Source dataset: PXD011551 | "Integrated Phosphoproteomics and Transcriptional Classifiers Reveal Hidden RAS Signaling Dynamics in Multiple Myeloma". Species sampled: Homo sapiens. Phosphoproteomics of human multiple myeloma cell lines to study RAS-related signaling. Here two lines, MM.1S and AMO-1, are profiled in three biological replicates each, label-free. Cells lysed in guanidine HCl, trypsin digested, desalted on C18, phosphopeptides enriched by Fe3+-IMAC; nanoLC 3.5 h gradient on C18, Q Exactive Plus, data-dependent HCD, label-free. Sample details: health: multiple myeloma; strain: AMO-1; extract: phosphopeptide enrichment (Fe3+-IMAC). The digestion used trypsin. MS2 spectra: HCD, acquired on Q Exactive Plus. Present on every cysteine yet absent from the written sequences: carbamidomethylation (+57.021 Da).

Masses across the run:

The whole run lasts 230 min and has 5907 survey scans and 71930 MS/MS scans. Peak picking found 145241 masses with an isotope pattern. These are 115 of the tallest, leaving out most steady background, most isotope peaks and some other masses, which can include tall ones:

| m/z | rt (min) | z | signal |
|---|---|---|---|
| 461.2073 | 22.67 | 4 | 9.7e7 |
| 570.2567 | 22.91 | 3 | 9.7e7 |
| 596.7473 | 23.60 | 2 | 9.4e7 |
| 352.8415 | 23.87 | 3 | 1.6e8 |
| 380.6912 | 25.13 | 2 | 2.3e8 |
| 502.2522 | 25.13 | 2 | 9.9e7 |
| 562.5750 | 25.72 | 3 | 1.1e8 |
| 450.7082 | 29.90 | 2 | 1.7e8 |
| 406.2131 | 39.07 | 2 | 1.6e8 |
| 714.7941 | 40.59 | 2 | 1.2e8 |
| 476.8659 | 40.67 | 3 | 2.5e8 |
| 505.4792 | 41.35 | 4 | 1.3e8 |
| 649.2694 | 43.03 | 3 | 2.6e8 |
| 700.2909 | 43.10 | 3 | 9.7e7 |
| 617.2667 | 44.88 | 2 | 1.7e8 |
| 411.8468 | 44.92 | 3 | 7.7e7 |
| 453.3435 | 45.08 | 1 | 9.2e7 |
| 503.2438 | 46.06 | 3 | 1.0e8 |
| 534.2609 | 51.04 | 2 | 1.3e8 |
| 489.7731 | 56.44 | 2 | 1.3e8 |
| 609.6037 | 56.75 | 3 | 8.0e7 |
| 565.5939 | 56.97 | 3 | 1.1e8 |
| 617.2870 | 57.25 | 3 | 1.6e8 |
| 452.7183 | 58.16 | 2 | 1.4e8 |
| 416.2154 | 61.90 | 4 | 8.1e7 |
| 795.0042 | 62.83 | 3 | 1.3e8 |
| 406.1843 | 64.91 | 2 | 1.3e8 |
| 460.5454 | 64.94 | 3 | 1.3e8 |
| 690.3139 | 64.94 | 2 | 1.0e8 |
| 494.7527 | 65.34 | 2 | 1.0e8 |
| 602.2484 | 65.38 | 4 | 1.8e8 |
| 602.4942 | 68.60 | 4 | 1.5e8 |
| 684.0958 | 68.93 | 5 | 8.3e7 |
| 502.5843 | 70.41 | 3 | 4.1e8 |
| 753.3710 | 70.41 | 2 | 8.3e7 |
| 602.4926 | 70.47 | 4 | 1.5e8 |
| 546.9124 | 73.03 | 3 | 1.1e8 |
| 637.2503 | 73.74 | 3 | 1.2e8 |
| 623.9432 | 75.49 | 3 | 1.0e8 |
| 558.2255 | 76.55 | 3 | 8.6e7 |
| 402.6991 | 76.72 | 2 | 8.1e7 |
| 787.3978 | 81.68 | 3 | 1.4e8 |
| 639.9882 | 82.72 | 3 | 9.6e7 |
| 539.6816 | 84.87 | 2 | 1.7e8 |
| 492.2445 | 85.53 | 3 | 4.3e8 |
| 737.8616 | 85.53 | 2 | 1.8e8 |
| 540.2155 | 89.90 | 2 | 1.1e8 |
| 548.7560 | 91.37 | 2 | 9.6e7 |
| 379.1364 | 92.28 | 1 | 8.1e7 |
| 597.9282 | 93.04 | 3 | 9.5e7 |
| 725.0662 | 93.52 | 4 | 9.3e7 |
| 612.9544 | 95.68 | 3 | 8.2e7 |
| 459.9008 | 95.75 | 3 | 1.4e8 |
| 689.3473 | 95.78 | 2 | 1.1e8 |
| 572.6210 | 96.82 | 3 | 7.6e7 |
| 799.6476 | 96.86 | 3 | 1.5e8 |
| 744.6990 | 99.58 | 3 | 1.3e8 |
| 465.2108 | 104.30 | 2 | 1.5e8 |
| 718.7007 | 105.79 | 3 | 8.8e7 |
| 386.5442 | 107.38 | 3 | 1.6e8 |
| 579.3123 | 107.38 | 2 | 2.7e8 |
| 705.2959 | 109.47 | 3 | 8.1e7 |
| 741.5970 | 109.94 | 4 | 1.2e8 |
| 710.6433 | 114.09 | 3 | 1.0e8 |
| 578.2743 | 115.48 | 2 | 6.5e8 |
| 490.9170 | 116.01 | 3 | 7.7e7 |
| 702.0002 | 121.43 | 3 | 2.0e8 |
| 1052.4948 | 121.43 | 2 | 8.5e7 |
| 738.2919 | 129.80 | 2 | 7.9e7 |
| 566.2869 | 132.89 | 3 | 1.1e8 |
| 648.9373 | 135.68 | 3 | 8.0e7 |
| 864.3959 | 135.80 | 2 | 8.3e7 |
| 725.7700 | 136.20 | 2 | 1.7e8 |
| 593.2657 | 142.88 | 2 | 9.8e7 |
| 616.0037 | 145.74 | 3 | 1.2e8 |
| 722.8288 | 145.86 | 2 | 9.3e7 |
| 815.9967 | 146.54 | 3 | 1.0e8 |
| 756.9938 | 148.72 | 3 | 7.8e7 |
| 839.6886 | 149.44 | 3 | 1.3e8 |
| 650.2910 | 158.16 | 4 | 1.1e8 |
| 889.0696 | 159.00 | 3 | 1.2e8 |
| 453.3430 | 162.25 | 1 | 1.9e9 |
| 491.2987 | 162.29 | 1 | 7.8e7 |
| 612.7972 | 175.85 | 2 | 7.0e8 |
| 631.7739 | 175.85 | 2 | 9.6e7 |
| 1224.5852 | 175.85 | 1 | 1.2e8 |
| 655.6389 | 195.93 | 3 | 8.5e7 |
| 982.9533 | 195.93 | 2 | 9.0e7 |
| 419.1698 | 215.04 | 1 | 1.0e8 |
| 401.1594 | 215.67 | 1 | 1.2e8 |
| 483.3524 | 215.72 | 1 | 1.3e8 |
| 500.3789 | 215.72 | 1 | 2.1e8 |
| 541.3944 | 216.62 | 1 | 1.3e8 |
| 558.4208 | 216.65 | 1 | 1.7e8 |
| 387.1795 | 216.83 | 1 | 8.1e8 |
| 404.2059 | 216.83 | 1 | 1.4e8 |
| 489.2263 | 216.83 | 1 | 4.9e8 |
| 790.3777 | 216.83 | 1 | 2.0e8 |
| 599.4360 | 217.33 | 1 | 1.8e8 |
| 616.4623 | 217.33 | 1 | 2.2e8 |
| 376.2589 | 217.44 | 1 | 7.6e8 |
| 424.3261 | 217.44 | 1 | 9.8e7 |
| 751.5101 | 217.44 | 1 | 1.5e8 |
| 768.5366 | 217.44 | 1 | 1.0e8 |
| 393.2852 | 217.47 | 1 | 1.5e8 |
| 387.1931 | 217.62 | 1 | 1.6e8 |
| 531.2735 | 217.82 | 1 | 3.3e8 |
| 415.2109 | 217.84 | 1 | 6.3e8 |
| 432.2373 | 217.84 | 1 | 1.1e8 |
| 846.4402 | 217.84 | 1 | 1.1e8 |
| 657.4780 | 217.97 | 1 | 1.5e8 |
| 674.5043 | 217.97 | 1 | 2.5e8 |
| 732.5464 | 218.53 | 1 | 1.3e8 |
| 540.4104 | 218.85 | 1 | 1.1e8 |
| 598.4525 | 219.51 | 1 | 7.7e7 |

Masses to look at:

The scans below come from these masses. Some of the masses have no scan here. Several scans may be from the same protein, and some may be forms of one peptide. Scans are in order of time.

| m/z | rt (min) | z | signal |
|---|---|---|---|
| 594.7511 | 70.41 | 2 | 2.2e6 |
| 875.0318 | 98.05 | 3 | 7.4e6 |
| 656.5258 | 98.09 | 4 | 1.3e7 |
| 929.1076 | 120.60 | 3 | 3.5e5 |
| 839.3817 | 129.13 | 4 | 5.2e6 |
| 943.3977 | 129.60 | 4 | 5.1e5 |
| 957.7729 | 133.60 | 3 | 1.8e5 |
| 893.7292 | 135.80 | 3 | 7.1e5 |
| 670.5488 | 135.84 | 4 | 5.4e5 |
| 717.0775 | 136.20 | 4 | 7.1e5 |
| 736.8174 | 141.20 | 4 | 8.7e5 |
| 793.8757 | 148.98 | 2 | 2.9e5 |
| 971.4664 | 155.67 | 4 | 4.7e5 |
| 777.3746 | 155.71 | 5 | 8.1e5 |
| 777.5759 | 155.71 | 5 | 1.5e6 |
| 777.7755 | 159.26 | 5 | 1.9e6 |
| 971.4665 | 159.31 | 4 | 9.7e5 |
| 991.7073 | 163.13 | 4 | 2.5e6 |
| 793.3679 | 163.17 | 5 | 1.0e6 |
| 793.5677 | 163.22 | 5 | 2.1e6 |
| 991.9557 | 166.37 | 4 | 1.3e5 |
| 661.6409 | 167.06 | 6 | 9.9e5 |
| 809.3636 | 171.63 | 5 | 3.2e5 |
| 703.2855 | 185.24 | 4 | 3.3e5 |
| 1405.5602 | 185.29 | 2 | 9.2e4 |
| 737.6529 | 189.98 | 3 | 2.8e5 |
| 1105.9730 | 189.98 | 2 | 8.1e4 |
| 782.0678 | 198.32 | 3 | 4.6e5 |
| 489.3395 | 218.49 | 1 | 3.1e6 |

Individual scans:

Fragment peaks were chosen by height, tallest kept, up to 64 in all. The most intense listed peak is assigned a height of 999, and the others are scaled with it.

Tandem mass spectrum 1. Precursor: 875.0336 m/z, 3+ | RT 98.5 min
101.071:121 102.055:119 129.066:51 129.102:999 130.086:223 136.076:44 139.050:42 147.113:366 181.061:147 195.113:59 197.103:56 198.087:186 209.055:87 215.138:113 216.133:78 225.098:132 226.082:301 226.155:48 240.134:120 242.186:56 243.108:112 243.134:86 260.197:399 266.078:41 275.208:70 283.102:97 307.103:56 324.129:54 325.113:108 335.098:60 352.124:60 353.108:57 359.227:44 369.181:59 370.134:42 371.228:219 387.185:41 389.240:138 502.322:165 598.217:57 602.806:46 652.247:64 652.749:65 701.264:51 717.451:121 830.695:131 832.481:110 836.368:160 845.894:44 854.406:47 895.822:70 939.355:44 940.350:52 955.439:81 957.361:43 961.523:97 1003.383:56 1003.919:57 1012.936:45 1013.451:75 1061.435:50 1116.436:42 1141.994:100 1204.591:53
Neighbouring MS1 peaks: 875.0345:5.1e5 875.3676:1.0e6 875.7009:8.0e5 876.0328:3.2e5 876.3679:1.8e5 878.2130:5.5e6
Peptide: QNGSNDSDRYS[Phospho]DNEEDSKIELK
How sure: probable
Lower-ranked matches: QNGSNDS[Phospho]DRYSDNEEDSKIELK - outside chance
Localization is not certain.
Protein: Lamina-associated polypeptide 2, isoforms beta/gamma (TMPO, P42167)
Assignments (top candidate):
147.113: y1+
260.197: y2+
389.240: y3+
502.322: y4+
717.451: y6+
359.227: y6++
832.481: y7+
961.523: y8+
1204.591: y10+
602.806: y10++
243.108: b2+
129.102: y1-H2O+
130.086: y1-NH3+
242.186: y2-H2O+
371.228: y3-H2O+
854.406: y14-H3PO4++
955.439: y16-H3PO4++
1141.994: y20-H3PO4++
225.098: b2-H2O+
226.082: b2-NH3+
283.102: b3-NH3+
370.134: b4-NH3+
598.217: b6-H2O+
957.361: b9-NH3+
101.071: a1+
215.138: int IE-CO
216.133: int SK
243.134: int IE
102.055: imm(E)
136.076: imm(Y)

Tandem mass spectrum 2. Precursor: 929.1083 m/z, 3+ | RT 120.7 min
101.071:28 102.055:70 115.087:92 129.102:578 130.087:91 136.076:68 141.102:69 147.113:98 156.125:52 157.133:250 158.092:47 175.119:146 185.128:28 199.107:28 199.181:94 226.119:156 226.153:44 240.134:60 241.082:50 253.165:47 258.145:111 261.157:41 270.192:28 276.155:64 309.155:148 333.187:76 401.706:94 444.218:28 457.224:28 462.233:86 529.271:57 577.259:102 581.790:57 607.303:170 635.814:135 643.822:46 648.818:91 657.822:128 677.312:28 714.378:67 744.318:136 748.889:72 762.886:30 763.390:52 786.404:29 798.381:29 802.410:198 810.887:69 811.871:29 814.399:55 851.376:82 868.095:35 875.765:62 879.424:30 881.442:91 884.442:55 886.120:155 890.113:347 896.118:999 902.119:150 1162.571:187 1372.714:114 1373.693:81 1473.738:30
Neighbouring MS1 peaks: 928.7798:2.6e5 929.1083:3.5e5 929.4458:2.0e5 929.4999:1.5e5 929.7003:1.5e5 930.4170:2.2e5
Peptide: LREQGTESRSS[Phospho]TPLPTISSSAENTR picked at isotope +1
How sure: uncertain
Lower-ranked matches: LREQGTESRS[Phospho]STPLPTISSSAENTR picked at isotope +1 - outside chance; LREQGTESRSST[Phospho]PLPTISSSAENTR picked at isotope +1 - outside chance
Localization is not certain.
Protein: Lamina-associated polypeptide 2, isoforms beta/gamma (TMPO, P42167)
Assignments (top candidate):
175.119: y1+
677.312: y6+
851.376: y8+
1162.571: y11+
581.790: y11++
1372.714: y13+
1473.738: y14+
270.192: b2+
814.399: b7+
529.271: b9++
811.871: b14++
158.092: y1-NH3+
253.165: b2-NH3+
607.303: b11-H3PO4++
657.822: b12-H3PO4++
762.886: b14-H3PO4++
786.404: a7+
896.118: precursor-H3PO4+++
101.071: imm(Q)
102.055: imm(E)
763.390: b14-H3PO4++ M+1

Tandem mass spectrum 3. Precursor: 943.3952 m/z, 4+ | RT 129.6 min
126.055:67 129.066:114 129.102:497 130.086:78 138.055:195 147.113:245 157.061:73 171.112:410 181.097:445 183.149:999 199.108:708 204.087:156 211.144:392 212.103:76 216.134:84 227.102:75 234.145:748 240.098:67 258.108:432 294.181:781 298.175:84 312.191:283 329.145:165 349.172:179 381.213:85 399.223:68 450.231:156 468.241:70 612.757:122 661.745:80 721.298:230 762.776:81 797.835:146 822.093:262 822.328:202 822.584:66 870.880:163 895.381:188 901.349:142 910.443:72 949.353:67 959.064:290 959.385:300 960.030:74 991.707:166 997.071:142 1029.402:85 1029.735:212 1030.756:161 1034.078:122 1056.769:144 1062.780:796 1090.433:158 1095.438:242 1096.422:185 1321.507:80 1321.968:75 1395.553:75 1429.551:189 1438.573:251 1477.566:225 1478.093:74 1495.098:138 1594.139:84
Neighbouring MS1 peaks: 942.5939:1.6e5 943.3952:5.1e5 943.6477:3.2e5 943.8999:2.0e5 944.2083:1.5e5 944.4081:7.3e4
Peptide: SSTPLPTISSSAENTRQN[Deamidated]GSNDSDRY[Phospho]SDNEEDSK picked at isotope +1
How sure: favoured
Lower-ranked matches: SSTPLPTISSSAEN[Deamidated]TRQNGSNDSDRY[Phospho]SDNEEDSK picked at isotope +1 - outside chance
Protein: Lamina-associated polypeptide 2, isoforms beta/gamma (TMPO, P42167), if the peptide is right
Assignments (top candidate):
147.113: y1+
234.145: y2+
349.172: y3+
721.298: y6+
661.745: y10++
762.776: y12++
991.707: y26+++
1029.402: y27+++
1594.139: y28++
1095.438: y29+++
129.102: y1-H2O+
130.086: y1-NH3+
216.134: y2-H2O+
157.061: b2-H2O+
258.108: b3-H2O+
468.241: b5-H2O+
294.181: int TPL-H2O
312.191: int TPL
399.223: int STPL
1029.735: y27+++ M+1

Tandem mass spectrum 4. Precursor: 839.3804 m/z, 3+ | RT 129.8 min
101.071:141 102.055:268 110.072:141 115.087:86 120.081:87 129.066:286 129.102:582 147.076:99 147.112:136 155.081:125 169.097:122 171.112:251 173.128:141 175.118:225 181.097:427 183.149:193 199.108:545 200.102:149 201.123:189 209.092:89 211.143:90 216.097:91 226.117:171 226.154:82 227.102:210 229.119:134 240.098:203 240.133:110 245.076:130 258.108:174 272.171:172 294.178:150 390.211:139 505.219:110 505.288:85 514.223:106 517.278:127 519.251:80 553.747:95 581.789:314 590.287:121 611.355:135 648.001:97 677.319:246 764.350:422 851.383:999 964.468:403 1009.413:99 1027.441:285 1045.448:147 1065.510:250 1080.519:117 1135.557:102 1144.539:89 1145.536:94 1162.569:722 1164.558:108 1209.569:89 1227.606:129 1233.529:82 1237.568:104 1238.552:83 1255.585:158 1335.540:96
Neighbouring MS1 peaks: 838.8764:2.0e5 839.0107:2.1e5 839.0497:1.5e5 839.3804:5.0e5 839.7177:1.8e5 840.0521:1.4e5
Peptide: EQGTESRSST[Phospho]PLPTISSSAENTR picked at isotope +1
How sure: outside chance
Lower-ranked matches: EQGTESRSS[Phospho]TPLPTISSSAENTR picked at isotope +1 - outside chance; EQGT[Phospho]ESRSSTPLPTISSSAENTR picked at isotope +1 - outside chance; EQGTES[Phospho]RSSTPLPTISSSAENTR picked at isotope +1 - outside chance
Localization is not certain.
Protein: Lamina-associated polypeptide 2, isoforms beta/gamma (TMPO, P42167)
Assignments (top candidate):
175.118: y1+
390.211: y3+
519.251: y4+
590.287: y5+
677.319: y6+
764.350: y7+
851.383: y8+
964.468: y9+
1065.510: y10+
1162.569: y11+
581.789: y11++
258.108: b2+
1145.536: y11-NH3+
1080.519: y21-H3PO4++
240.098: b2-H2O+
1045.448: b10-H3PO4+
1255.585: b12-H3PO4+
102.055: a1+
171.112: int PT-CO
173.128: int IS-CO
181.097: int PT-H2O
183.149: int PL-CO
199.108: int PT
201.123: int IS
211.143: int PL
216.097: int NT
101.071: imm(Q)

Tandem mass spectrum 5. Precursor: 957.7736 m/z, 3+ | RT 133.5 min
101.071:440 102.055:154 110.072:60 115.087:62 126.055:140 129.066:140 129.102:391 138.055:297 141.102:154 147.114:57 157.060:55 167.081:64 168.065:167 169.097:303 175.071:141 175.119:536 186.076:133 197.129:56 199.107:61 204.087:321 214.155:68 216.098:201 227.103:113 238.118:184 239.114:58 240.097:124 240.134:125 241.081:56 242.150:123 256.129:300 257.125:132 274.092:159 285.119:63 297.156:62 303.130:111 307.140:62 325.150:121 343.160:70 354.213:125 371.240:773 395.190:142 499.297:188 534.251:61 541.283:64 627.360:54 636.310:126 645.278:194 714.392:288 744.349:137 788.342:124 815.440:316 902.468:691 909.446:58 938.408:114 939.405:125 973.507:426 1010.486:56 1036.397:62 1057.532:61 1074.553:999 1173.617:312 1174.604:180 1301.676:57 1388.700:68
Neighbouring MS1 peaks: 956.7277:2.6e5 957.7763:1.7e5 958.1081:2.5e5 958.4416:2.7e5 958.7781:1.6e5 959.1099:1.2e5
Peptide: QLSTSSDS[Phospho]PAPASSSSQVTASTSQQPVR
How sure: outside chance
Lower-ranked matches: QLS[Phospho]TSSDSPAPASSSSQVTASTSQQPVR - outside chance; QLSTS[Phospho]SDSPAPASSSSQVTASTSQQPVR - outside chance; QLSTSS[Phospho]DSPAPASSSSQVTASTSQQPVR - outside chance
Localization is not certain.
Protein: KAT8 regulatory NSL complex subunit 1 (KANSL1, Q7Z3B3)
Assignments (top candidate):
175.119: y1+
371.240: y3+
499.297: y4+
627.360: y5+
714.392: y6+
815.440: y7+
902.468: y8+
973.507: y9+
1074.553: y10+
1173.617: y11+
1301.676: y12+
1388.700: y13+
909.446: y18++
242.150: b2+
354.213: y3-NH3+
1057.532: y10-NH3+
788.342: b8-H3PO4+
1036.397: b10-H2O+
101.071: a1+
214.155: a2+
141.102: int PA-CO
157.060: int SS-H2O
169.097: int PA
175.071: int SS
197.129: int PV
216.098: int SQ
238.118: int PAS-H2O
240.134: int APA
256.129: int PAS
257.125: int QQ
285.119: int SSQ-H2O
303.130: int SSQ
343.160: int PASS

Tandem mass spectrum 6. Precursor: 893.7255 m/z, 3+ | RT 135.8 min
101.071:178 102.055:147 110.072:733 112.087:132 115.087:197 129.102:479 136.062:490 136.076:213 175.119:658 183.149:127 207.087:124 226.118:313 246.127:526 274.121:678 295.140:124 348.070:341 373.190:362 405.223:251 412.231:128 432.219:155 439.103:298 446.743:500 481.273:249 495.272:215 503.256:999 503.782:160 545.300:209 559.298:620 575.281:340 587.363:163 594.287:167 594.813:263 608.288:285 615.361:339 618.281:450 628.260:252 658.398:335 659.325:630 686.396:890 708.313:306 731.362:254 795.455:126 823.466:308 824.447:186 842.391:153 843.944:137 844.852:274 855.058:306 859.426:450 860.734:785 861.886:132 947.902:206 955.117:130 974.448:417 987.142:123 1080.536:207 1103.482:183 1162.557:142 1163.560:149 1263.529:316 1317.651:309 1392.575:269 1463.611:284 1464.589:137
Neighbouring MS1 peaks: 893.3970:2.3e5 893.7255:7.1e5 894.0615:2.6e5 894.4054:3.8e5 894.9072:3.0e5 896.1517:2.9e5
Peptide: RTFPLAHS[Phospho]PQAECEDQLDAQER picked at isotope +1
How sure: secure
Protein: KAT8 regulatory NSL complex subunit 1 (KANSL1, Q7Z3B3)
Assignments:
175.119: y1+
432.219: y3+
503.256: y4+
618.281: y5+
731.362: y6+
859.426: y7+
974.448: y8+
1103.482: y9+
1263.529: y10+
1392.575: y11+
1463.611: y12+
844.852: y14++
405.223: b3+
615.361: b5+
686.396: b6+
823.466: b7+
412.231: b7++
608.288: b10++
842.391: y7-NH3+
947.902: y16-H3PO4++
446.743: b8-H3PO4++
495.272: b9-H3PO4++
559.298: b10-H3PO4++
594.813: b11-H3PO4++
1317.651: b12-H3PO4+
587.363: a5+
658.398: a6+
860.734: precursor-H3PO4+++
226.118: int PQ
101.071: imm(Q)
102.055: imm(E)
110.072: imm(H)
112.087: imm(R-NH3)

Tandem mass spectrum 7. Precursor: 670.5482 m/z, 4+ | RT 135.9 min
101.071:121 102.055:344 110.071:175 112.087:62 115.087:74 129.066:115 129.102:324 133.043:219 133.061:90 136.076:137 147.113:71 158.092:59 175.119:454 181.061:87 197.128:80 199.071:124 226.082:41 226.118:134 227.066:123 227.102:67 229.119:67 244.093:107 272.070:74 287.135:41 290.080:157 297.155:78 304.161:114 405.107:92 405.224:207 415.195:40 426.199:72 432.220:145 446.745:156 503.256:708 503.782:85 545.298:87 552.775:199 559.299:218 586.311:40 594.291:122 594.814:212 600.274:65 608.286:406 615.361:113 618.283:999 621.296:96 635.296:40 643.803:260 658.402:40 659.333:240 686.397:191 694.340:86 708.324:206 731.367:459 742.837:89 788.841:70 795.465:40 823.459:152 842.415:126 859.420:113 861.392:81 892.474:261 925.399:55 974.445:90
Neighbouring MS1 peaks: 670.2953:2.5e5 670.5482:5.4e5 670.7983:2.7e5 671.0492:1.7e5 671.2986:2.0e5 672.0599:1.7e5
Peptide: RTFPLAHS[Phospho]PQAECEDQLDAQER picked at isotope +1
How sure: secure
Protein: KAT8 regulatory NSL complex subunit 1 (KANSL1, Q7Z3B3)
Assignments:
175.119: y1+
304.161: y2+
432.220: y3+
503.256: y4+
618.283: y5+
731.367: y6+
859.420: y7+
974.445: y8+
405.224: b3+
615.361: b5+
686.397: b6+
823.459: b7+
608.286: b10++
643.803: b11++
708.324: b12++
158.092: y1-NH3+
287.135: y2-NH3+
415.195: y3-NH3+
600.274: y5-H2O+
892.474: b8-H3PO4+
446.745: b8-H3PO4++
559.299: b10-H3PO4++
594.814: b11-H3PO4++
635.296: b11-NH3++
659.333: b12-H3PO4++
861.392: b15-H3PO4++
658.402: a6+
795.465: a7+
226.118: int PQ
229.119: int LD
244.093: int DQ
272.070: int EC-H2O
290.080: int EC
297.155: int PQA
405.107: int CED
426.199: int PQAE
101.071: imm(Q)
102.055: imm(E)
110.071: imm(H)
112.087: imm(R-NH3)
133.043: imm(C(cam))

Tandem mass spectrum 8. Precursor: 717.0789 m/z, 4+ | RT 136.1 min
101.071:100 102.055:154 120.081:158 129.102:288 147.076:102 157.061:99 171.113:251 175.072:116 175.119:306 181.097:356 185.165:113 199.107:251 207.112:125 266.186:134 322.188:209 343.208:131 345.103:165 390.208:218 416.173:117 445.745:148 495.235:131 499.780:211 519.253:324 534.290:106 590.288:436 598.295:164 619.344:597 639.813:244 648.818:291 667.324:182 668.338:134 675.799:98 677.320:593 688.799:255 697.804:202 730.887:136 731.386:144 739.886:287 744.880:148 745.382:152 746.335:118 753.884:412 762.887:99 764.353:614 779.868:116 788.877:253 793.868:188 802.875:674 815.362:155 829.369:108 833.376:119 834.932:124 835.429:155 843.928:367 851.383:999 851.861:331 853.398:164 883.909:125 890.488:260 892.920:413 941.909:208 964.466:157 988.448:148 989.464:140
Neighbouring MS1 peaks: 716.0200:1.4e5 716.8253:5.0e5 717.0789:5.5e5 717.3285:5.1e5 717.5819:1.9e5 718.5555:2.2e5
Peptide: LREQGTES[Phospho]RSST[Phospho]PLPTISSSAENTR picked at isotope +1
How sure: outside chance
Lower-ranked matches: LREQGTESRS[Phospho]ST[Phospho]PLPTISSSAENTR picked at isotope +1 - outside chance; LREQGTESRSS[Phospho]T[Phospho]PLPTISSSAENTR picked at isotope +1 - outside chance; LREQGT[Phospho]ESRSST[Phospho]PLPTISSSAENTR picked at isotope +1 - outside chance
Localization is not certain.
Protein: Lamina-associated polypeptide 2, isoforms beta/gamma (TMPO, P42167), if the peptide is right
Assignments (top candidate):
175.119: y1+
390.208: y3+
519.253: y4+
590.288: y5+
677.320: y6+
764.353: y7+
851.383: y8+
964.466: y9+
851.861: b14++
746.335: y7-H2O+
833.376: y8-H2O+
668.338: b6-NH3+
697.804: b12-H3PO4++
802.875: b14-H3PO4++
941.909: b16-H2O++
101.071: imm(Q)
102.055: imm(E)

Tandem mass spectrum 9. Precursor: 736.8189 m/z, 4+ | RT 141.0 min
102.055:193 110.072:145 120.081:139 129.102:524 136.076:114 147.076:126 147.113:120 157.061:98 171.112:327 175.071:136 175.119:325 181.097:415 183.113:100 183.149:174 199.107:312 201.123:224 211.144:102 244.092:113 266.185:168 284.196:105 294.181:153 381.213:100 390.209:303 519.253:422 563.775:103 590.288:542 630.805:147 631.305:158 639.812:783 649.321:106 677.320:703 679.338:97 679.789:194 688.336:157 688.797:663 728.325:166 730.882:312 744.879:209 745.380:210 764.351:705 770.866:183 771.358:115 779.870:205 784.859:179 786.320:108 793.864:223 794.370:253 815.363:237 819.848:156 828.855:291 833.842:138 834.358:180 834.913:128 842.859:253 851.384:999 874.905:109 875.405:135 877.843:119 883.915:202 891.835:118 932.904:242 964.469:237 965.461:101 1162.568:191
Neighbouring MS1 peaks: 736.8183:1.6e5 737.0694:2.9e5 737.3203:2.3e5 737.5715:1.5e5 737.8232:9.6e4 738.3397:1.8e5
Peptide: LREQGTES[Phospho]RSS[Phospho]T[Phospho]PLPTISSSAENTR
How sure: outside chance
Lower-ranked matches: LREQGT[Phospho]ESRSS[Phospho]T[Phospho]PLPTISSSAENTR - outside chance; LREQGTESRS[Phospho]S[Phospho]T[Phospho]PLPTISSSAENTR - outside chance; LREQGTES[Phospho]RS[Phospho]ST[Phospho]PLPTISSSAENTR - outside chance
Localization is not certain.
Protein: Lamina-associated polypeptide 2, isoforms beta/gamma (TMPO, P42167), if the peptide is right
Assignments (top candidate):
175.119: y1+
390.209: y3+
519.253: y4+
590.288: y5+
677.320: y6+
764.351: y7+
851.384: y8+
964.469: y9+
1162.568: y11+
834.358: y8-NH3+
786.320: b13-H3PO4++
842.859: b14-H3PO4++
102.055: imm(E)

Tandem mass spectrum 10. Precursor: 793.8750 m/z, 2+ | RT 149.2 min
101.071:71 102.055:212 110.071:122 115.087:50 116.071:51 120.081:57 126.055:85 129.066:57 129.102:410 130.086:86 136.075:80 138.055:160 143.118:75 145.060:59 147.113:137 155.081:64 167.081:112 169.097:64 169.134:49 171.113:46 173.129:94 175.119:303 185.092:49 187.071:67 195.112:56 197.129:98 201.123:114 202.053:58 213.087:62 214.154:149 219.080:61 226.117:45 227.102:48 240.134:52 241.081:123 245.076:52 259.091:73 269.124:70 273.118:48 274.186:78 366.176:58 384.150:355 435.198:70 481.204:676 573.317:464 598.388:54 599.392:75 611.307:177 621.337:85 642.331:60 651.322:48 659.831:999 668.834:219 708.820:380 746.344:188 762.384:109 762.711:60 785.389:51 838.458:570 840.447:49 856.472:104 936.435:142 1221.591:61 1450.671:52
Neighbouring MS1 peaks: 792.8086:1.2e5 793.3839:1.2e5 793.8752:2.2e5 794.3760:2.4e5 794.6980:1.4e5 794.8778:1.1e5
Peptide: AVPPGNDPVS[Phospho]PAMVR
How sure: secure
Protein: Ubiquitin carboxyl-terminal hydrolase 19 (USP19, O94966)
Assignments:
175.119: y1+
274.186: y2+
573.317: y5+
936.435: y8+
708.820: y13++
171.113: b2+
642.331: y6-H3PO4+
838.458: y8-H3PO4+
1221.591: y12-H3PO4+
611.307: y12-H3PO4++
659.831: y13-H3PO4++
143.118: a2+
269.124: int PGN
366.176: int PPGN
384.150: int PGND
481.204: int PPGND

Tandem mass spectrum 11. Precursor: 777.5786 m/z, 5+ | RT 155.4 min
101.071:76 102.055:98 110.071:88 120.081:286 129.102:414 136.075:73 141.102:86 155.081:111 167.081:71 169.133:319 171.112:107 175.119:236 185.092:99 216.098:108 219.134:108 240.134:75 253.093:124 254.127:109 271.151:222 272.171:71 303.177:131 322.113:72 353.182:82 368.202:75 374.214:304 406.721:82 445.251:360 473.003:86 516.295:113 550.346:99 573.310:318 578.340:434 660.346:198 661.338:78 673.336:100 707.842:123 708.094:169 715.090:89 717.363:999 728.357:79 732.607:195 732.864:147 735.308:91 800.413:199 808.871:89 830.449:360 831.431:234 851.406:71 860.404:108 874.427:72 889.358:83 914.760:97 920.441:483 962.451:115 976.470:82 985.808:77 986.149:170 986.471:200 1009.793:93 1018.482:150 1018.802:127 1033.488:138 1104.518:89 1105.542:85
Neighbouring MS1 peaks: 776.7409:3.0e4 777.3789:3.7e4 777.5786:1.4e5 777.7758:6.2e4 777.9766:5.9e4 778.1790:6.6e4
Peptide: NRPPLPAGTNSKGPPDFSSDEEREPT[Phospho]PVLGSGAAAAGR picked at isotope +1
How sure: favoured
Lower-ranked matches: NRPPLPAGTNSKGPPDFSS[Phospho]DEEREPTPVLGSGAAAAGR picked at isotope +1 - outside chance
Localization is not certain.
Protein: Lamina-associated polypeptide 2, isoforms beta/gamma (TMPO, P42167)
Assignments (top candidate):
175.119: y1+
303.177: y3+
374.214: y4+
445.251: y5+
573.310: y7+
660.346: y8+
717.363: y9+
830.449: y10+
271.151: b2+
368.202: b3+
578.340: b5+
800.413: b16++
860.404: b24+++
406.721: y10-H2O++
851.406: y17-NH3++
976.470: y20-H3PO4++
254.127: b2-NH3+
550.346: a5+
155.081: int GP
171.112: int LG
216.098: int TN
102.055: imm(E)
120.081: imm(F)

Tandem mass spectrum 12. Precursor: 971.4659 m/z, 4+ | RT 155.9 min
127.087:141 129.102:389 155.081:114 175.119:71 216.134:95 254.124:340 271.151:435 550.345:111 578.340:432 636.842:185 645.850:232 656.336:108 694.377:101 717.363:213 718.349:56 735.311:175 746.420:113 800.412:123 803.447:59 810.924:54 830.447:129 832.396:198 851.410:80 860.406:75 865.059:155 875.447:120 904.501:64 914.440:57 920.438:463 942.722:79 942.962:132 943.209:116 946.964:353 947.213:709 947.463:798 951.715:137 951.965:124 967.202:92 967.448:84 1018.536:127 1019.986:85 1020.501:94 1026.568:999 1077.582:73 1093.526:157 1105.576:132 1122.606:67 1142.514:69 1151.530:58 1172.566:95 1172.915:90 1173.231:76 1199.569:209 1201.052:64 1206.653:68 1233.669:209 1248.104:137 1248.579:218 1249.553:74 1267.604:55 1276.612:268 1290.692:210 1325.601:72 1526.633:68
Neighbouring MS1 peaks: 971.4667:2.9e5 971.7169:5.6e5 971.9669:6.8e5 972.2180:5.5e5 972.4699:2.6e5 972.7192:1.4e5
Peptide: NRPPLPAGTNSKGPPDFSSDEEREPT[Phospho]PVLGSGAAAAGR
How sure: secure
Protein: Lamina-associated polypeptide 2, isoforms beta/gamma (TMPO, P42167)
Assignments:
175.119: y1+
717.363: y9+
830.447: y10+
1026.568: y12+
1142.514: y22++
865.059: y25+++
1325.601: y26++
1172.566: y35+++
271.151: b2+
578.340: b5+
746.420: b7+
803.447: b8+
904.501: b9+
1018.536: b10+
1105.576: b11+
1233.669: b12+
1290.692: b13+
645.850: b13++
694.377: b14++
800.412: b16++
860.406: b24+++
1206.653: y14-H3PO4+
810.924: y17-H3PO4++
851.410: y17-NH3++
875.447: y18-H3PO4++
1019.986: y21-H3PO4++
1093.526: y22-H3PO4++
1199.569: y24-H3PO4++
1248.104: y25-H3PO4++
1276.612: y26-H3PO4++
254.124: b2-NH3+
636.842: b13-H2O++
951.965: b19-H2O++
550.345: a5+
1077.582: a11+
946.964: precursor-H3PO4++++
967.202: precursor-NH3++++
127.087: int GP-CO
155.081: int GP
216.134: int SK
947.213: precursor-H3PO4++++ M+1
947.463: precursor-H3PO4++++ M+2
967.448: precursor-NH3++++ M+1

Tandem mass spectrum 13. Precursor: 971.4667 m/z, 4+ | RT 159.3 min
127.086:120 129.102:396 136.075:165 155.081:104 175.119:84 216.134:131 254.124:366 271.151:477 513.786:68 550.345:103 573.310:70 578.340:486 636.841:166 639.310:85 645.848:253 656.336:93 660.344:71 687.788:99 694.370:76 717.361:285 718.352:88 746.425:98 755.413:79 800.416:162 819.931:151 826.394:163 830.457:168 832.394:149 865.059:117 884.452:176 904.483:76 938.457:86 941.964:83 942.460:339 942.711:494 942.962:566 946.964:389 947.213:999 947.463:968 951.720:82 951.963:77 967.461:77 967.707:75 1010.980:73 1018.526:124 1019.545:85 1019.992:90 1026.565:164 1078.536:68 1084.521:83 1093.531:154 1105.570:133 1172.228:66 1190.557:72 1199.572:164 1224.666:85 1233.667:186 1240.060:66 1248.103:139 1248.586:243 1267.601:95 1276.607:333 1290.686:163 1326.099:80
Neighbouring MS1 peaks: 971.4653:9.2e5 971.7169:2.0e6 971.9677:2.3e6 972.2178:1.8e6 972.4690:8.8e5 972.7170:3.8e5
Same precursor as scan 12, but 3 min later. A modification may sit on another residue here, which would move the fragments between the two sites. The peaks in common include scan 12's b13+, b13++, b14++, b16++, y1+, y9+, y12+ and y25+++.
Peptide: NRPPLPAGTNSKGPPDFSS[Phospho]DEEREPTPVLGSGAAAAGR
How sure: favoured
Lower-ranked matches: NRPPLPAGTNSKGPPDFS[Phospho]SDEEREPTPVLGSGAAAAGR - outside chance
Localization is not certain.
Protein: Lamina-associated polypeptide 2, isoforms beta/gamma (TMPO, P42167)
Assignments (top candidate):
175.119: y1+
573.310: y7+
660.344: y8+
717.361: y9+
1026.565: y12+
513.786: y12++
1224.666: y14+
755.413: y16++
819.931: y17++
884.452: y18++
941.964: y19++
865.059: y25+++
271.151: b2+
578.340: b5+
746.425: b7+
1105.570: b11+
1233.667: b12+
1290.686: b13+
645.848: b13++
694.370: b14++
800.416: b16++
1019.992: y21-H3PO4++
1093.531: y22-H3PO4++
1199.572: y24-H3PO4++
1248.103: y25-H3PO4++
1276.607: y26-H3PO4++
254.124: b2-NH3+
636.841: b13-H2O++
951.963: b19-H3PO4++
550.345: a5+
946.964: precursor-H3PO4++++
127.086: int GP-CO
155.081: int GP
216.134: int SK
947.213: precursor-H3PO4++++ M+1
947.463: precursor-H3PO4++++ M+2

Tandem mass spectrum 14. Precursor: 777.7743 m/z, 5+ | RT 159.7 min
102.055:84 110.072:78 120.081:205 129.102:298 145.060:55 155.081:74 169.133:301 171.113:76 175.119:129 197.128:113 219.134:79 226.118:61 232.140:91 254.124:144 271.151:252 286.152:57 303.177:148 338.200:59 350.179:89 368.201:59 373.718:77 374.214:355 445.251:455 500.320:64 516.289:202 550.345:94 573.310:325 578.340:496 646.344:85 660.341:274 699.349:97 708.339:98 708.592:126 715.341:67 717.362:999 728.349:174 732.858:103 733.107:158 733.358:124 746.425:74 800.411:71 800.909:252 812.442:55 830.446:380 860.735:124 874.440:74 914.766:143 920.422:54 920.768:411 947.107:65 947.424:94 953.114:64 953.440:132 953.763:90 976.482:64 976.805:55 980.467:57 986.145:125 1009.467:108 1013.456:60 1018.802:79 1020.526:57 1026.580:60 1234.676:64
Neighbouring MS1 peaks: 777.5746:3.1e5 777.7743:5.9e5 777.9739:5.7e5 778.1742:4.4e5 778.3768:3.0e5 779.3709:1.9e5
Peptide: NRPPLPAGTN[Deamidated]SKGPPDFS[Phospho]SDEEREPTPVLGSGAAAAGR picked at isotope +1
How sure: uncertain
Lower-ranked matches: NRPPLPAGTNSKGPPDFSSDEEREPT[Phospho]PVLGSGAAAAGR picked at isotope +2 - outside chance; NRPPLPAGTNSKGPPDFSS[Phospho]DEEREPTPVLGSGAAAAGR picked at isotope +2 - outside chance
Protein: Lamina-associated polypeptide 2, isoforms beta/gamma (TMPO, P42167), if the peptide is right
Assignments (top candidate):
175.119: y1+
232.140: y2+
303.177: y3+
374.214: y4+
445.251: y5+
516.289: y6+
573.310: y7+
660.341: y8+
717.362: y9+
830.446: y10+
271.151: b2+
368.201: b3+
578.340: b5+
338.200: b6++
746.425: b7+
373.718: b7++
646.344: b13++
800.909: b16++
874.440: b17++
1018.802: b28+++
286.152: y3-NH3+
699.349: y9-H2O+
350.179: y9-H2O++
812.442: y10-H2O+
976.482: y20-H2O++
254.124: b2-NH3+
550.345: a5+
145.060: int GS
155.081: int GP
169.133: int PV-CO
171.113: int LG
197.128: int PV
226.118: int PAG
102.055: imm(E)
120.081: imm(F)

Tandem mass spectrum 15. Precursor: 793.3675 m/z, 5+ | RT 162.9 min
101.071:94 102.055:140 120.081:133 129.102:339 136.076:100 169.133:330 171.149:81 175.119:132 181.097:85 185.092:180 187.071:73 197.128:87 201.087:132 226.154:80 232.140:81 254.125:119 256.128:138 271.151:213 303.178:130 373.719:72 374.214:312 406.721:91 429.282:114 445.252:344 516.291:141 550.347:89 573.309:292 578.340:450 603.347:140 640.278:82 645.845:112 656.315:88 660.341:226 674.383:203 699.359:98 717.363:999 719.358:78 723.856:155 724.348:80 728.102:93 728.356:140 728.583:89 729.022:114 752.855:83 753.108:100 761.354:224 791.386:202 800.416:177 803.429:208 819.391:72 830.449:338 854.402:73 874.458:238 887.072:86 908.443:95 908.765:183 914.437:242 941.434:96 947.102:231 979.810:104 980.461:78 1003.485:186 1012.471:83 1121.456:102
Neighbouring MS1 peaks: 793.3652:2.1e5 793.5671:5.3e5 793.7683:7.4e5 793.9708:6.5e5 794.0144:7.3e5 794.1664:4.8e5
Peptide: NRPPLPAGTNSKGPPDFSS[Phospho]DEEREPT[Phospho]PVLGSGAAAAGR
How sure: uncertain
Lower-ranked matches: NRPPLPAGTNSKGPPDFS[Phospho]SDEEREPT[Phospho]PVLGSGAAAAGR - outside chance; NRPPLPAGTNSKGPPDFS[Phospho]S[Phospho]DEEREPTPVLGSGAAAAGR - outside chance
Localization is not certain.
Protein: Lamina-associated polypeptide 2, isoforms beta/gamma (TMPO, P42167)
Assignments (top candidate):
175.119: y1+
232.140: y2+
303.178: y3+
374.214: y4+
445.252: y5+
516.291: y6+
573.309: y7+
660.341: y8+
717.363: y9+
830.449: y10+
271.151: b2+
578.340: b5+
373.719: b7++
645.845: b13++
800.416: b16++
887.072: b24+++
699.359: y9-H2O+
406.721: y10-H2O++
254.125: b2-NH3+
550.347: a5+
169.133: int PV-CO
197.128: int PV
102.055: imm(E)
120.081: imm(F)

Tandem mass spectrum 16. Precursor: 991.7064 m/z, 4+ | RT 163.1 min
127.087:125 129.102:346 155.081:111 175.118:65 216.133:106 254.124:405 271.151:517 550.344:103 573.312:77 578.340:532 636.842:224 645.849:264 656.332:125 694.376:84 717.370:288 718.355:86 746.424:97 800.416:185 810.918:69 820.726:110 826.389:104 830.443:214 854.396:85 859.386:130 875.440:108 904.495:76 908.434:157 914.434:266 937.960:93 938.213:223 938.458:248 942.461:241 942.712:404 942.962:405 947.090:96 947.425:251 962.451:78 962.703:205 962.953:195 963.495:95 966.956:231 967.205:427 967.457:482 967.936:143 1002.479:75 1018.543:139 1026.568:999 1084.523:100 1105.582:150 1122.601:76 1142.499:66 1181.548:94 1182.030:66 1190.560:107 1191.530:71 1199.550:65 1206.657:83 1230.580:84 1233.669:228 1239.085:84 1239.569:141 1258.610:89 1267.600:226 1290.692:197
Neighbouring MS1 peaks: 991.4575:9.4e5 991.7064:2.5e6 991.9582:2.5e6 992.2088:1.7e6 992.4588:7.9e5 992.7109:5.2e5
Peptide: NRPPLPAGTNSKGPPDFSS[Phospho]DEEREPT[Phospho]PVLGSGAAAAGR picked at isotope +1
How sure: uncertain
Lower-ranked matches: NRPPLPAGTNSKGPPDFS[Phospho]SDEEREPT[Phospho]PVLGSGAAAAGR picked at isotope +1 - outside chance
Localization is not certain.
Protein: Lamina-associated polypeptide 2, isoforms beta/gamma (TMPO, P42167)
Assignments (top candidate):
175.118: y1+
573.312: y7+
717.370: y9+
830.443: y10+
1026.568: y12+
271.151: b2+
578.340: b5+
746.424: b7+
904.495: b9+
1018.543: b10+
1105.582: b11+
1233.669: b12+
1290.692: b13+
645.849: b13++
694.376: b14++
800.416: b16++
1190.560: y13-NH3+
1206.657: y14-H3PO4+
810.918: y17-H3PO4++
875.440: y18-H3PO4++
254.124: b2-NH3+
636.842: b13-H2O++
550.344: a5+
966.956: precursor-H3PO4++++
127.087: int GP-CO
155.081: int GP
216.133: int SK
967.205: precursor-H3PO4++++ M+1
967.457: precursor-H3PO4++++ M+2

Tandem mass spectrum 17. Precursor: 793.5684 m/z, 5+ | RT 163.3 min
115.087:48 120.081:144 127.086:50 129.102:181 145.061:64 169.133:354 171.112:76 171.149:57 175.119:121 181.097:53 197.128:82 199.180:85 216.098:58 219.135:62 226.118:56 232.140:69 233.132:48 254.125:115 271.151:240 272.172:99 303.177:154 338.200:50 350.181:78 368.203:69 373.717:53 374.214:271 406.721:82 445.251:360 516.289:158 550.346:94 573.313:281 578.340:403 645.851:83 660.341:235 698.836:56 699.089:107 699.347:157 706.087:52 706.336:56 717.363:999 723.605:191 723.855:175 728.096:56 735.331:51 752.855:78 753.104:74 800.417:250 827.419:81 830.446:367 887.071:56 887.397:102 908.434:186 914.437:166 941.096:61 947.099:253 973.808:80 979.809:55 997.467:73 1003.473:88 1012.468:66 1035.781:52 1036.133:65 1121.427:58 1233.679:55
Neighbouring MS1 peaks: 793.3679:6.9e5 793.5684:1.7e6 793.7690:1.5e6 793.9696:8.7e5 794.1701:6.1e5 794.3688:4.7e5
Peptide: NRPPLPAGTNSKGPPDFSS[Phospho]DEEREPT[Phospho]PVLGSGAAAAGR picked at isotope +1
How sure: uncertain
Lower-ranked matches: NRPPLPAGTNSKGPPDFS[Phospho]SDEEREPT[Phospho]PVLGSGAAAAGR picked at isotope +1 - outside chance; NRPPLPAGTNSKGPPDFS[Phospho]S[Phospho]DEEREPTPVLGSGAAAAGR picked at isotope +1 - outside chance
Localization is not certain.
Protein: Lamina-associated polypeptide 2, isoforms beta/gamma (TMPO, P42167)
Assignments (top candidate):
175.119: y1+
232.140: y2+
303.177: y3+
374.214: y4+
445.251: y5+
516.289: y6+
573.313: y7+
660.341: y8+
717.363: y9+
830.446: y10+
271.151: b2+
368.203: b3+
233.132: b4++
578.340: b5+
338.200: b6++
373.717: b7++
1233.679: b12+
645.851: b13++
800.417: b16++
887.071: b24+++
699.347: y9-H2O+
350.181: y9-H2O++
406.721: y10-H2O++
254.125: b2-NH3+
550.346: a5+
145.061: int GS
169.133: int PV-CO
171.112: int LG
197.128: int PV
216.098: int TN
226.118: int PAG
120.081: imm(F)

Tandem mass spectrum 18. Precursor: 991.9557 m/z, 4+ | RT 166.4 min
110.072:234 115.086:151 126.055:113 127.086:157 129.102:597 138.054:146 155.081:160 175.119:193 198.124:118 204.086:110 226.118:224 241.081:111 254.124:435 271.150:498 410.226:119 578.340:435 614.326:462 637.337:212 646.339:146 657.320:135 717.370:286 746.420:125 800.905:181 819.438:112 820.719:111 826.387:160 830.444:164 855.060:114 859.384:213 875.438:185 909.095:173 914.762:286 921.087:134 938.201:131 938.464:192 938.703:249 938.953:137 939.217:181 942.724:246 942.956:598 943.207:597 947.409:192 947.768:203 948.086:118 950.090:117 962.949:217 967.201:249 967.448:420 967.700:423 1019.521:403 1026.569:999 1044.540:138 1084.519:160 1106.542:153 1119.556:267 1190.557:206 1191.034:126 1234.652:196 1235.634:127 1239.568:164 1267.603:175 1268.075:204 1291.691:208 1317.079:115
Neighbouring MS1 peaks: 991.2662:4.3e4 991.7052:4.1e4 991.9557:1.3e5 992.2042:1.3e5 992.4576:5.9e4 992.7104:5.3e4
Peptide: NRPPLPAGT[Phospho]N[Deamidated]SKGPPDFSSDEEREPT[Phospho]PVLGSGAAAAGR picked at isotope +1
How sure: outside chance
Lower-ranked matches: NRPPLPAGTNS[Phospho]KGPPDFSSDEEREPT[Phospho]PVLGSGAAAAGR picked at isotope +2 - outside chance; NRPPLPAGT[Phospho]NSKGPPDFSSDEEREPT[Phospho]PVLGSGAAAAGR picked at isotope +2 - outside chance
Protein: Lamina-associated polypeptide 2, isoforms beta/gamma (TMPO, P42167), if the peptide is right
Assignments (top candidate):
175.119: y1+
717.370: y9+
830.444: y10+
1026.569: y12+
271.150: b2+
578.340: b5+
1190.557: y13-NH3+
875.438: y18-H3PO4++
1317.079: y26-NH3++
254.124: b2-NH3+
637.337: b13-H3PO4++
967.201: precursor-H3PO4++++
226.118: int PAG
967.448: precursor-H3PO4++++ M+1
967.700: precursor-H3PO4++++ M+2

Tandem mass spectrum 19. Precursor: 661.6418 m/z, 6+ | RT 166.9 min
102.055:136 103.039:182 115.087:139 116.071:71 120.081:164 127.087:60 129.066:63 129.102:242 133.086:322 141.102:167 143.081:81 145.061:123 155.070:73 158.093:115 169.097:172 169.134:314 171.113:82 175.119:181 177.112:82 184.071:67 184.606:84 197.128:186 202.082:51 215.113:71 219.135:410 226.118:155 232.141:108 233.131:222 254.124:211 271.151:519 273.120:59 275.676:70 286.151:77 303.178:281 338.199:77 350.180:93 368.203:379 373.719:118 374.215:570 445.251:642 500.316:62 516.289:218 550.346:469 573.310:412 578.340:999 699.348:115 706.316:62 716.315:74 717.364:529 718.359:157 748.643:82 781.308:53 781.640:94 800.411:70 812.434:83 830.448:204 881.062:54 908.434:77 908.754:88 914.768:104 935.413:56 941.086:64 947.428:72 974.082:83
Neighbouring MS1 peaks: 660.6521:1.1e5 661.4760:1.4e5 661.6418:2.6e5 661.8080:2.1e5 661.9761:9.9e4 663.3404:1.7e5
Peptide: NRPPLPAGTNSKGPPDFSS[Phospho]DEEREPT[Phospho]PVLGSGAAAAGR picked at isotope +2
How sure: outside chance
Lower-ranked matches: NRPPLPAGT[Phospho]NSKGPPDFSSDEEREPT[Phospho]PVLGSGAAAAGR picked at isotope +2 - outside chance; NRPPLPAGTNS[Phospho]KGPPDFSSDEEREPT[Phospho]PVLGSGAAAAGR picked at isotope +2 - outside chance; NRPPLPAGTNSKGPPDFS[Phospho]SDEEREPT[Phospho]PVLGSGAAAAGR picked at isotope +2 - outside chance
Localization is not certain.
Protein: Lamina-associated polypeptide 2, isoforms beta/gamma (TMPO, P42167), if the peptide is right
Assignments (top candidate):
175.119: y1+
232.141: y2+
303.178: y3+
374.215: y4+
445.251: y5+
516.289: y6+
573.310: y7+
717.364: y9+
830.448: y10+
271.151: b2+
368.203: b3+
184.606: b3++
233.131: b4++
578.340: b5+
338.199: b6++
373.719: b7++
800.411: b16++
158.093: y1-NH3+
215.113: y2-NH3+
286.151: y3-NH3+
699.348: y9-H2O+
350.180: y9-H2O++
812.434: y10-H2O+
254.124: b2-NH3+
550.346: a5+
115.087: int AA-CO
129.066: int AG
141.102: int PA-CO
143.081: int AA
145.061: int GS
169.097: int PA
169.134: int PV-CO
171.113: int LG
184.071: int NS-H2O
197.128: int PV
202.082: int NS
226.118: int PAG
273.120: int GTN
102.055: imm(E)
120.081: imm(F)

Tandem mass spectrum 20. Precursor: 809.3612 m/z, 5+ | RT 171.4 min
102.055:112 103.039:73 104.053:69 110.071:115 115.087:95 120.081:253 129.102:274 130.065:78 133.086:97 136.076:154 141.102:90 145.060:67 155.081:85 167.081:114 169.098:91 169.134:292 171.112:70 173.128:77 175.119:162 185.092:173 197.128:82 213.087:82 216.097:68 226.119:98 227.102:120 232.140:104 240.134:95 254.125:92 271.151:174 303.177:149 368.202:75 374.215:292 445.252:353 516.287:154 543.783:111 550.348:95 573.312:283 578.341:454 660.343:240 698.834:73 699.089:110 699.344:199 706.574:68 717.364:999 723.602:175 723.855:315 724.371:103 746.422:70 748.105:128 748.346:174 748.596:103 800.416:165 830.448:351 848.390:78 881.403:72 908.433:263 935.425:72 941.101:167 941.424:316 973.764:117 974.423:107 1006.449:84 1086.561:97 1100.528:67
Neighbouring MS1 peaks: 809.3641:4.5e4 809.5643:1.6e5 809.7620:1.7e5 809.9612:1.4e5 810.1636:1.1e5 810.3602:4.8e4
Peptide: NRPPLPAGTNSKGPPDFS[Phospho]S[Phospho]DEEREPT[Phospho]PVLGSGAAAAGR
How sure: uncertain
Lower-ranked matches: NRPPLPAGTNS[Phospho]KGPPDFS[Phospho]SDEEREPT[Phospho]PVLGSGAAAAGR - outside chance; NRPPLPAGTNS[Phospho]KGPPDFSS[Phospho]DEEREPT[Phospho]PVLGSGAAAAGR - outside chance; NRPPLPAGT[Phospho]NS[Phospho]KGPPDFSSDEEREPT[Phospho]PVLGSGAAAAGR - outside chance
Localization is not certain.
Protein: Lamina-associated polypeptide 2, isoforms beta/gamma (TMPO, P42167), if the peptide is right
Assignments (top candidate):
175.119: y1+
232.140: y2+
303.177: y3+
374.215: y4+
445.252: y5+
516.287: y6+
573.312: y7+
660.343: y8+
717.364: y9+
830.448: y10+
271.151: b2+
368.202: b3+
578.341: b5+
800.416: b16++
254.125: b2-NH3+
550.348: a5+
141.102: int PA-CO
145.060: int GS
155.081: int GP
169.098: int PA
169.134: int PV-CO
171.112: int LG
185.092: int PD-CO
197.128: int PV
213.087: int PD
216.097: int TN
226.119: int PAG
227.102: int EP
102.055: imm(E)
120.081: imm(F)

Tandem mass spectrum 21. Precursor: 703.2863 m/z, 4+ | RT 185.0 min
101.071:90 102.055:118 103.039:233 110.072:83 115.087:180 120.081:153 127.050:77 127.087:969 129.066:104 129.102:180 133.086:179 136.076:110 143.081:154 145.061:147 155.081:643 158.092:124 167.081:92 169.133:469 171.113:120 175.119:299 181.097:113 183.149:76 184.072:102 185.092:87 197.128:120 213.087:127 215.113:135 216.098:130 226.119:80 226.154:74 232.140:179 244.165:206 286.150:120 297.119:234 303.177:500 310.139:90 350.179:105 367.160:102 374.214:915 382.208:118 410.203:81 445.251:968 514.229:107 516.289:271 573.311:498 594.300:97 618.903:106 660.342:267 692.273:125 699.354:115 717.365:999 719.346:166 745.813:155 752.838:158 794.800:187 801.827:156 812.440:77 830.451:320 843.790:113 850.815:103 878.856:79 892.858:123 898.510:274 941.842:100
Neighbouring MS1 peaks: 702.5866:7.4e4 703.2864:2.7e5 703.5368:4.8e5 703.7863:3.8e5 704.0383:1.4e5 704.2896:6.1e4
Compared with scan 12, the neutral mass is about 1072.72 Da lighter. Shared peaks include scan 12's y1+, y9+ and y10+.
Peptide: GPPDFS[Phospho]S[Phospho]DEEREPT[Phospho]PVLGSGAAAAGR
How sure: probable
Protein: Lamina-associated polypeptide 2, isoforms beta/gamma (TMPO, P42167)
Assignments:
175.119: y1+
232.140: y2+
303.177: y3+
374.214: y4+
445.251: y5+
516.289: y6+
573.311: y7+
660.342: y8+
717.365: y9+
830.451: y10+
155.081: b2+
367.160: b4+
514.229: b5+
158.092: y1-NH3+
215.113: y2-NH3+
286.150: y3-NH3+
699.354: y9-H2O+
350.179: y9-H2O++
812.440: y10-H2O+
843.790: b14-H3PO4++
941.842: b16-H3PO4++
127.087: a2+
101.071: int GA-CO
115.087: int AA-CO
127.050: int GS-H2O
129.066: int GA
143.081: int AA
145.061: int GS
169.133: int PV-CO
171.113: int LG
185.092: int PD-CO
197.128: int PV
213.087: int PD
216.098: int SGA
310.139: int PPD
102.055: imm(E)
120.081: imm(F)

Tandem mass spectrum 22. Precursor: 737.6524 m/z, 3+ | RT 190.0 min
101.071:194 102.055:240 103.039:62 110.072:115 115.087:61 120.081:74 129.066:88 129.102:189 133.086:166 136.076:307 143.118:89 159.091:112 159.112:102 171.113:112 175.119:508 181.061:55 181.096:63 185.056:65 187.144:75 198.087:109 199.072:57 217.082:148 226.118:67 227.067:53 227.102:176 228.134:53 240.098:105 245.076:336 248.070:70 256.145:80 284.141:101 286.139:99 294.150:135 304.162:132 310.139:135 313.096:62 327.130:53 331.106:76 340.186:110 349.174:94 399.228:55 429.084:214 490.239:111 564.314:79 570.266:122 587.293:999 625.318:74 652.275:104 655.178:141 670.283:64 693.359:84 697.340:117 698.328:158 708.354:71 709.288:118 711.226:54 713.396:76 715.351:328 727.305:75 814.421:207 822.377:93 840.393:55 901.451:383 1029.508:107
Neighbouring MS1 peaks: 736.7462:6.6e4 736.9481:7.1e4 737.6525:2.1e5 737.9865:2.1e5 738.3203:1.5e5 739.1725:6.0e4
Peptide: CST[Phospho]PELGLDEQSVQPWER
How sure: probable
Lower-ranked matches: CS[Phospho]TPELGLDEQSVQPWER - outside chance
Localization is not certain.
Protein: KAT8 regulatory NSL complex subunit 1 (KANSL1, Q7Z3B3)
Assignments (top candidate):
175.119: y1+
304.162: y2+
490.239: y3+
587.293: y4+
294.150: y4++
715.351: y5+
814.421: y6+
901.451: y7+
1029.508: y8+
248.070: b2+
429.084: b3+
655.178: b5+
570.266: y4-NH3+
697.340: y5-H2O+
698.328: y5-NH3+
349.174: y5-H2O++
331.106: b3-H3PO4+
670.283: b6-H3PO4+
727.305: b7-H3PO4+
840.393: b8-H3PO4+
143.118: int LG-CO
171.113: int LG
217.082: int DE-CO
226.118: int QP
227.067: int DE-H2O
227.102: int PE
228.134: int VQ
245.076: int DE
256.145: int PW-CO
284.141: int PW
286.139: int GLD
340.186: int PEL
625.318: int PELGLD
101.071: imm(Q)
102.055: imm(E)
159.091: imm(W)

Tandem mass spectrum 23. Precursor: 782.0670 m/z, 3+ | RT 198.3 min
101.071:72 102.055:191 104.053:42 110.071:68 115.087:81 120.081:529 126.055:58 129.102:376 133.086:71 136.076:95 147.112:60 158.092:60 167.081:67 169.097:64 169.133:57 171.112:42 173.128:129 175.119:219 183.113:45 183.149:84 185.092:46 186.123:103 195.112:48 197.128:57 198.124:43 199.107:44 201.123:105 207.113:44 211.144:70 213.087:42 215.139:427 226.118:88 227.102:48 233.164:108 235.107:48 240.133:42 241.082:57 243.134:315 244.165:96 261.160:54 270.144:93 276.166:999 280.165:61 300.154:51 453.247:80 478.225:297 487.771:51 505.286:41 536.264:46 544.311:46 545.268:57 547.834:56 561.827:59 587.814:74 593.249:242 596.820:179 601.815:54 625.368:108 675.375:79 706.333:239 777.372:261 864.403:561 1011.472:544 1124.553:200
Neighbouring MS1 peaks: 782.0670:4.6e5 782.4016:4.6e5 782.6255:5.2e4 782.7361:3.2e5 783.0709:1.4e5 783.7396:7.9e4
Peptide: LEGKKS[Phospho]PLSSILFSALDSDTR
How sure: favoured
Lower-ranked matches: LEGKKSPLS[Phospho]SILFSALDSDTR - outside chance; LEGKKSPLSS[Phospho]ILFSALDSDTR - outside chance
Localization is not certain.
Protein: KAT8 regulatory NSL complex subunit 1 (KANSL1, Q7Z3B3)
Assignments (top candidate):
175.119: y1+
276.166: y2+
478.225: y4+
593.249: y5+
706.333: y6+
777.372: y7+
864.403: y8+
1011.472: y9+
1124.553: y10+
243.134: b2+
300.154: b3+
158.092: y1-NH3+
625.368: b6-H3PO4+
505.286: b10-H3PO4++
545.268: b10-H2O++
561.827: b11-H3PO4++
601.815: b11-H2O++
215.139: a2+
173.128: int LS-CO
183.113: int LS-H2O
183.149: int PL-CO
186.123: int GK
201.123: int LS
207.113: int FS-CO
211.144: int PL
233.164: int LF-CO
235.107: int FS
261.160: int LF
102.055: imm(E)
120.081: imm(F)

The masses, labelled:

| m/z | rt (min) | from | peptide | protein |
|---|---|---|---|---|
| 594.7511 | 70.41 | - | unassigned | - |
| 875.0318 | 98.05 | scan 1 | QNGSNDSDRYS[Phospho]DNEEDSKIELK (site uncertain) | TMPO |
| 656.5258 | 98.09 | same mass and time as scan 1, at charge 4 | QNGSNDSDRYS[Phospho]DNEEDSKIELK (site uncertain) | TMPO |
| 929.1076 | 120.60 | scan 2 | LREQGTESRSS[Phospho]TPLPTISSSAENTR picked at isotope +1 (site uncertain) | TMPO |
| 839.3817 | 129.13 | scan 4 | EQGTESRSST[Phospho]PLPTISSSAENTR picked at isotope +1 (site uncertain) | TMPO |
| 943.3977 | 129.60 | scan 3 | SSTPLPTISSSAENTRQN[Deamidated]GSNDSDRY[Phospho]SDNEEDSK picked at isotope +1 (uncertain) | TMPO, if the peptide is right |
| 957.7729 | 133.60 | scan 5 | QLSTSSDS[Phospho]PAPASSSSQVTASTSQQPVR (site uncertain) | KANSL1 |
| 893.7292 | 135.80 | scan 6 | RTFPLAHS[Phospho]PQAECEDQLDAQER picked at isotope +1 | KANSL1 |
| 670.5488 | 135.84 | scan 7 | RTFPLAHS[Phospho]PQAECEDQLDAQER picked at isotope +1 | KANSL1 |
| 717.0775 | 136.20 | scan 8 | LREQGTES[Phospho]RSST[Phospho]PLPTISSSAENTR picked at isotope +1 (only a guess) | TMPO, if the peptide is right |
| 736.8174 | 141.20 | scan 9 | LREQGTES[Phospho]RSS[Phospho]T[Phospho]PLPTISSSAENTR (only a guess) | TMPO, if the peptide is right |
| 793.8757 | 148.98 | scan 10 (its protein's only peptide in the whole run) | AVPPGNDPVS[Phospho]PAMVR | USP19 (rests on one peptide) |
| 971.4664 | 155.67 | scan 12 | NRPPLPAGTNSKGPPDFSSDEEREPT[Phospho]PVLGSGAAAAGR | TMPO |
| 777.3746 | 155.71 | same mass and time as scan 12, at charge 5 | NRPPLPAGTNSKGPPDFSSDEEREPT[Phospho]PVLGSGAAAAGR | TMPO |
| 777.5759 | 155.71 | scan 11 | NRPPLPAGTNSKGPPDFSSDEEREPT[Phospho]PVLGSGAAAAGR picked at isotope +1 (site uncertain) | TMPO |
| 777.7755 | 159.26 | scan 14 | NRPPLPAGTN[Deamidated]SKGPPDFS[Phospho]SDEEREPTPVLGSGAAAAGR picked at isotope +1 (only a guess) | TMPO, if the peptide is right |
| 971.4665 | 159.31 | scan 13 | NRPPLPAGTNSKGPPDFSS[Phospho]DEEREPTPVLGSGAAAAGR (site uncertain) | TMPO |
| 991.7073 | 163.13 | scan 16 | NRPPLPAGTNSKGPPDFSS[Phospho]DEEREPT[Phospho]PVLGSGAAAAGR picked at isotope +1 (site uncertain) | TMPO |
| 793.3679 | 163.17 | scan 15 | NRPPLPAGTNSKGPPDFSS[Phospho]DEEREPT[Phospho]PVLGSGAAAAGR (site uncertain) | TMPO |
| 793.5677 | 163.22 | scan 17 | NRPPLPAGTNSKGPPDFSS[Phospho]DEEREPT[Phospho]PVLGSGAAAAGR picked at isotope +1 (site uncertain) | TMPO |
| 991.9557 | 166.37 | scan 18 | NRPPLPAGT[Phospho]N[Deamidated]SKGPPDFSSDEEREPT[Phospho]PVLGSGAAAAGR picked at isotope +1 (only a guess) | TMPO, if the peptide is right |
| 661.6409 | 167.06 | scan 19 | NRPPLPAGTNSKGPPDFSS[Phospho]DEEREPT[Phospho]PVLGSGAAAAGR picked at isotope +2 (only a guess) | TMPO, if the peptide is right |
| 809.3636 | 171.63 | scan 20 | NRPPLPAGTNSKGPPDFS[Phospho]S[Phospho]DEEREPT[Phospho]PVLGSGAAAAGR (only a guess) | TMPO, if the peptide is right |
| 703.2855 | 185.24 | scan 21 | GPPDFS[Phospho]S[Phospho]DEEREPT[Phospho]PVLGSGAAAAGR | TMPO |
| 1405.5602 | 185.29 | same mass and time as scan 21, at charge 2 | GPPDFS[Phospho]S[Phospho]DEEREPT[Phospho]PVLGSGAAAAGR | TMPO |
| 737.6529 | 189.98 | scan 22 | CST[Phospho]PELGLDEQSVQPWER (site uncertain) | KANSL1 |
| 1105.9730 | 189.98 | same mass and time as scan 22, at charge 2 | CST[Phospho]PELGLDEQSVQPWER (site uncertain) | KANSL1 |
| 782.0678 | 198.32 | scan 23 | LEGKKS[Phospho]PLSSILFSALDSDTR (site uncertain) | KANSL1 |
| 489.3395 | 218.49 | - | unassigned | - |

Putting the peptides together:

- Scans 1, 2, 4, 11, 12, 13, 15, 16, 17 and 21: 5 peptides of Lamina-associated polypeptide 2, isoforms beta/gamma (TMPO, P42167). These scans cover residues 49-86 and 149-195 of its 454 residues. Scans 3, 8, 9, 14, 18, 19 and 20 may belong here too.
- Scans 5, 6, 7, 22 and 23: 4 peptides of KAT8 regulatory NSL complex subunit 1 (KANSL1, Q7Z3B3). These scans cover residues 263-283, 825-852 and 1020-1059 of its 1105 residues.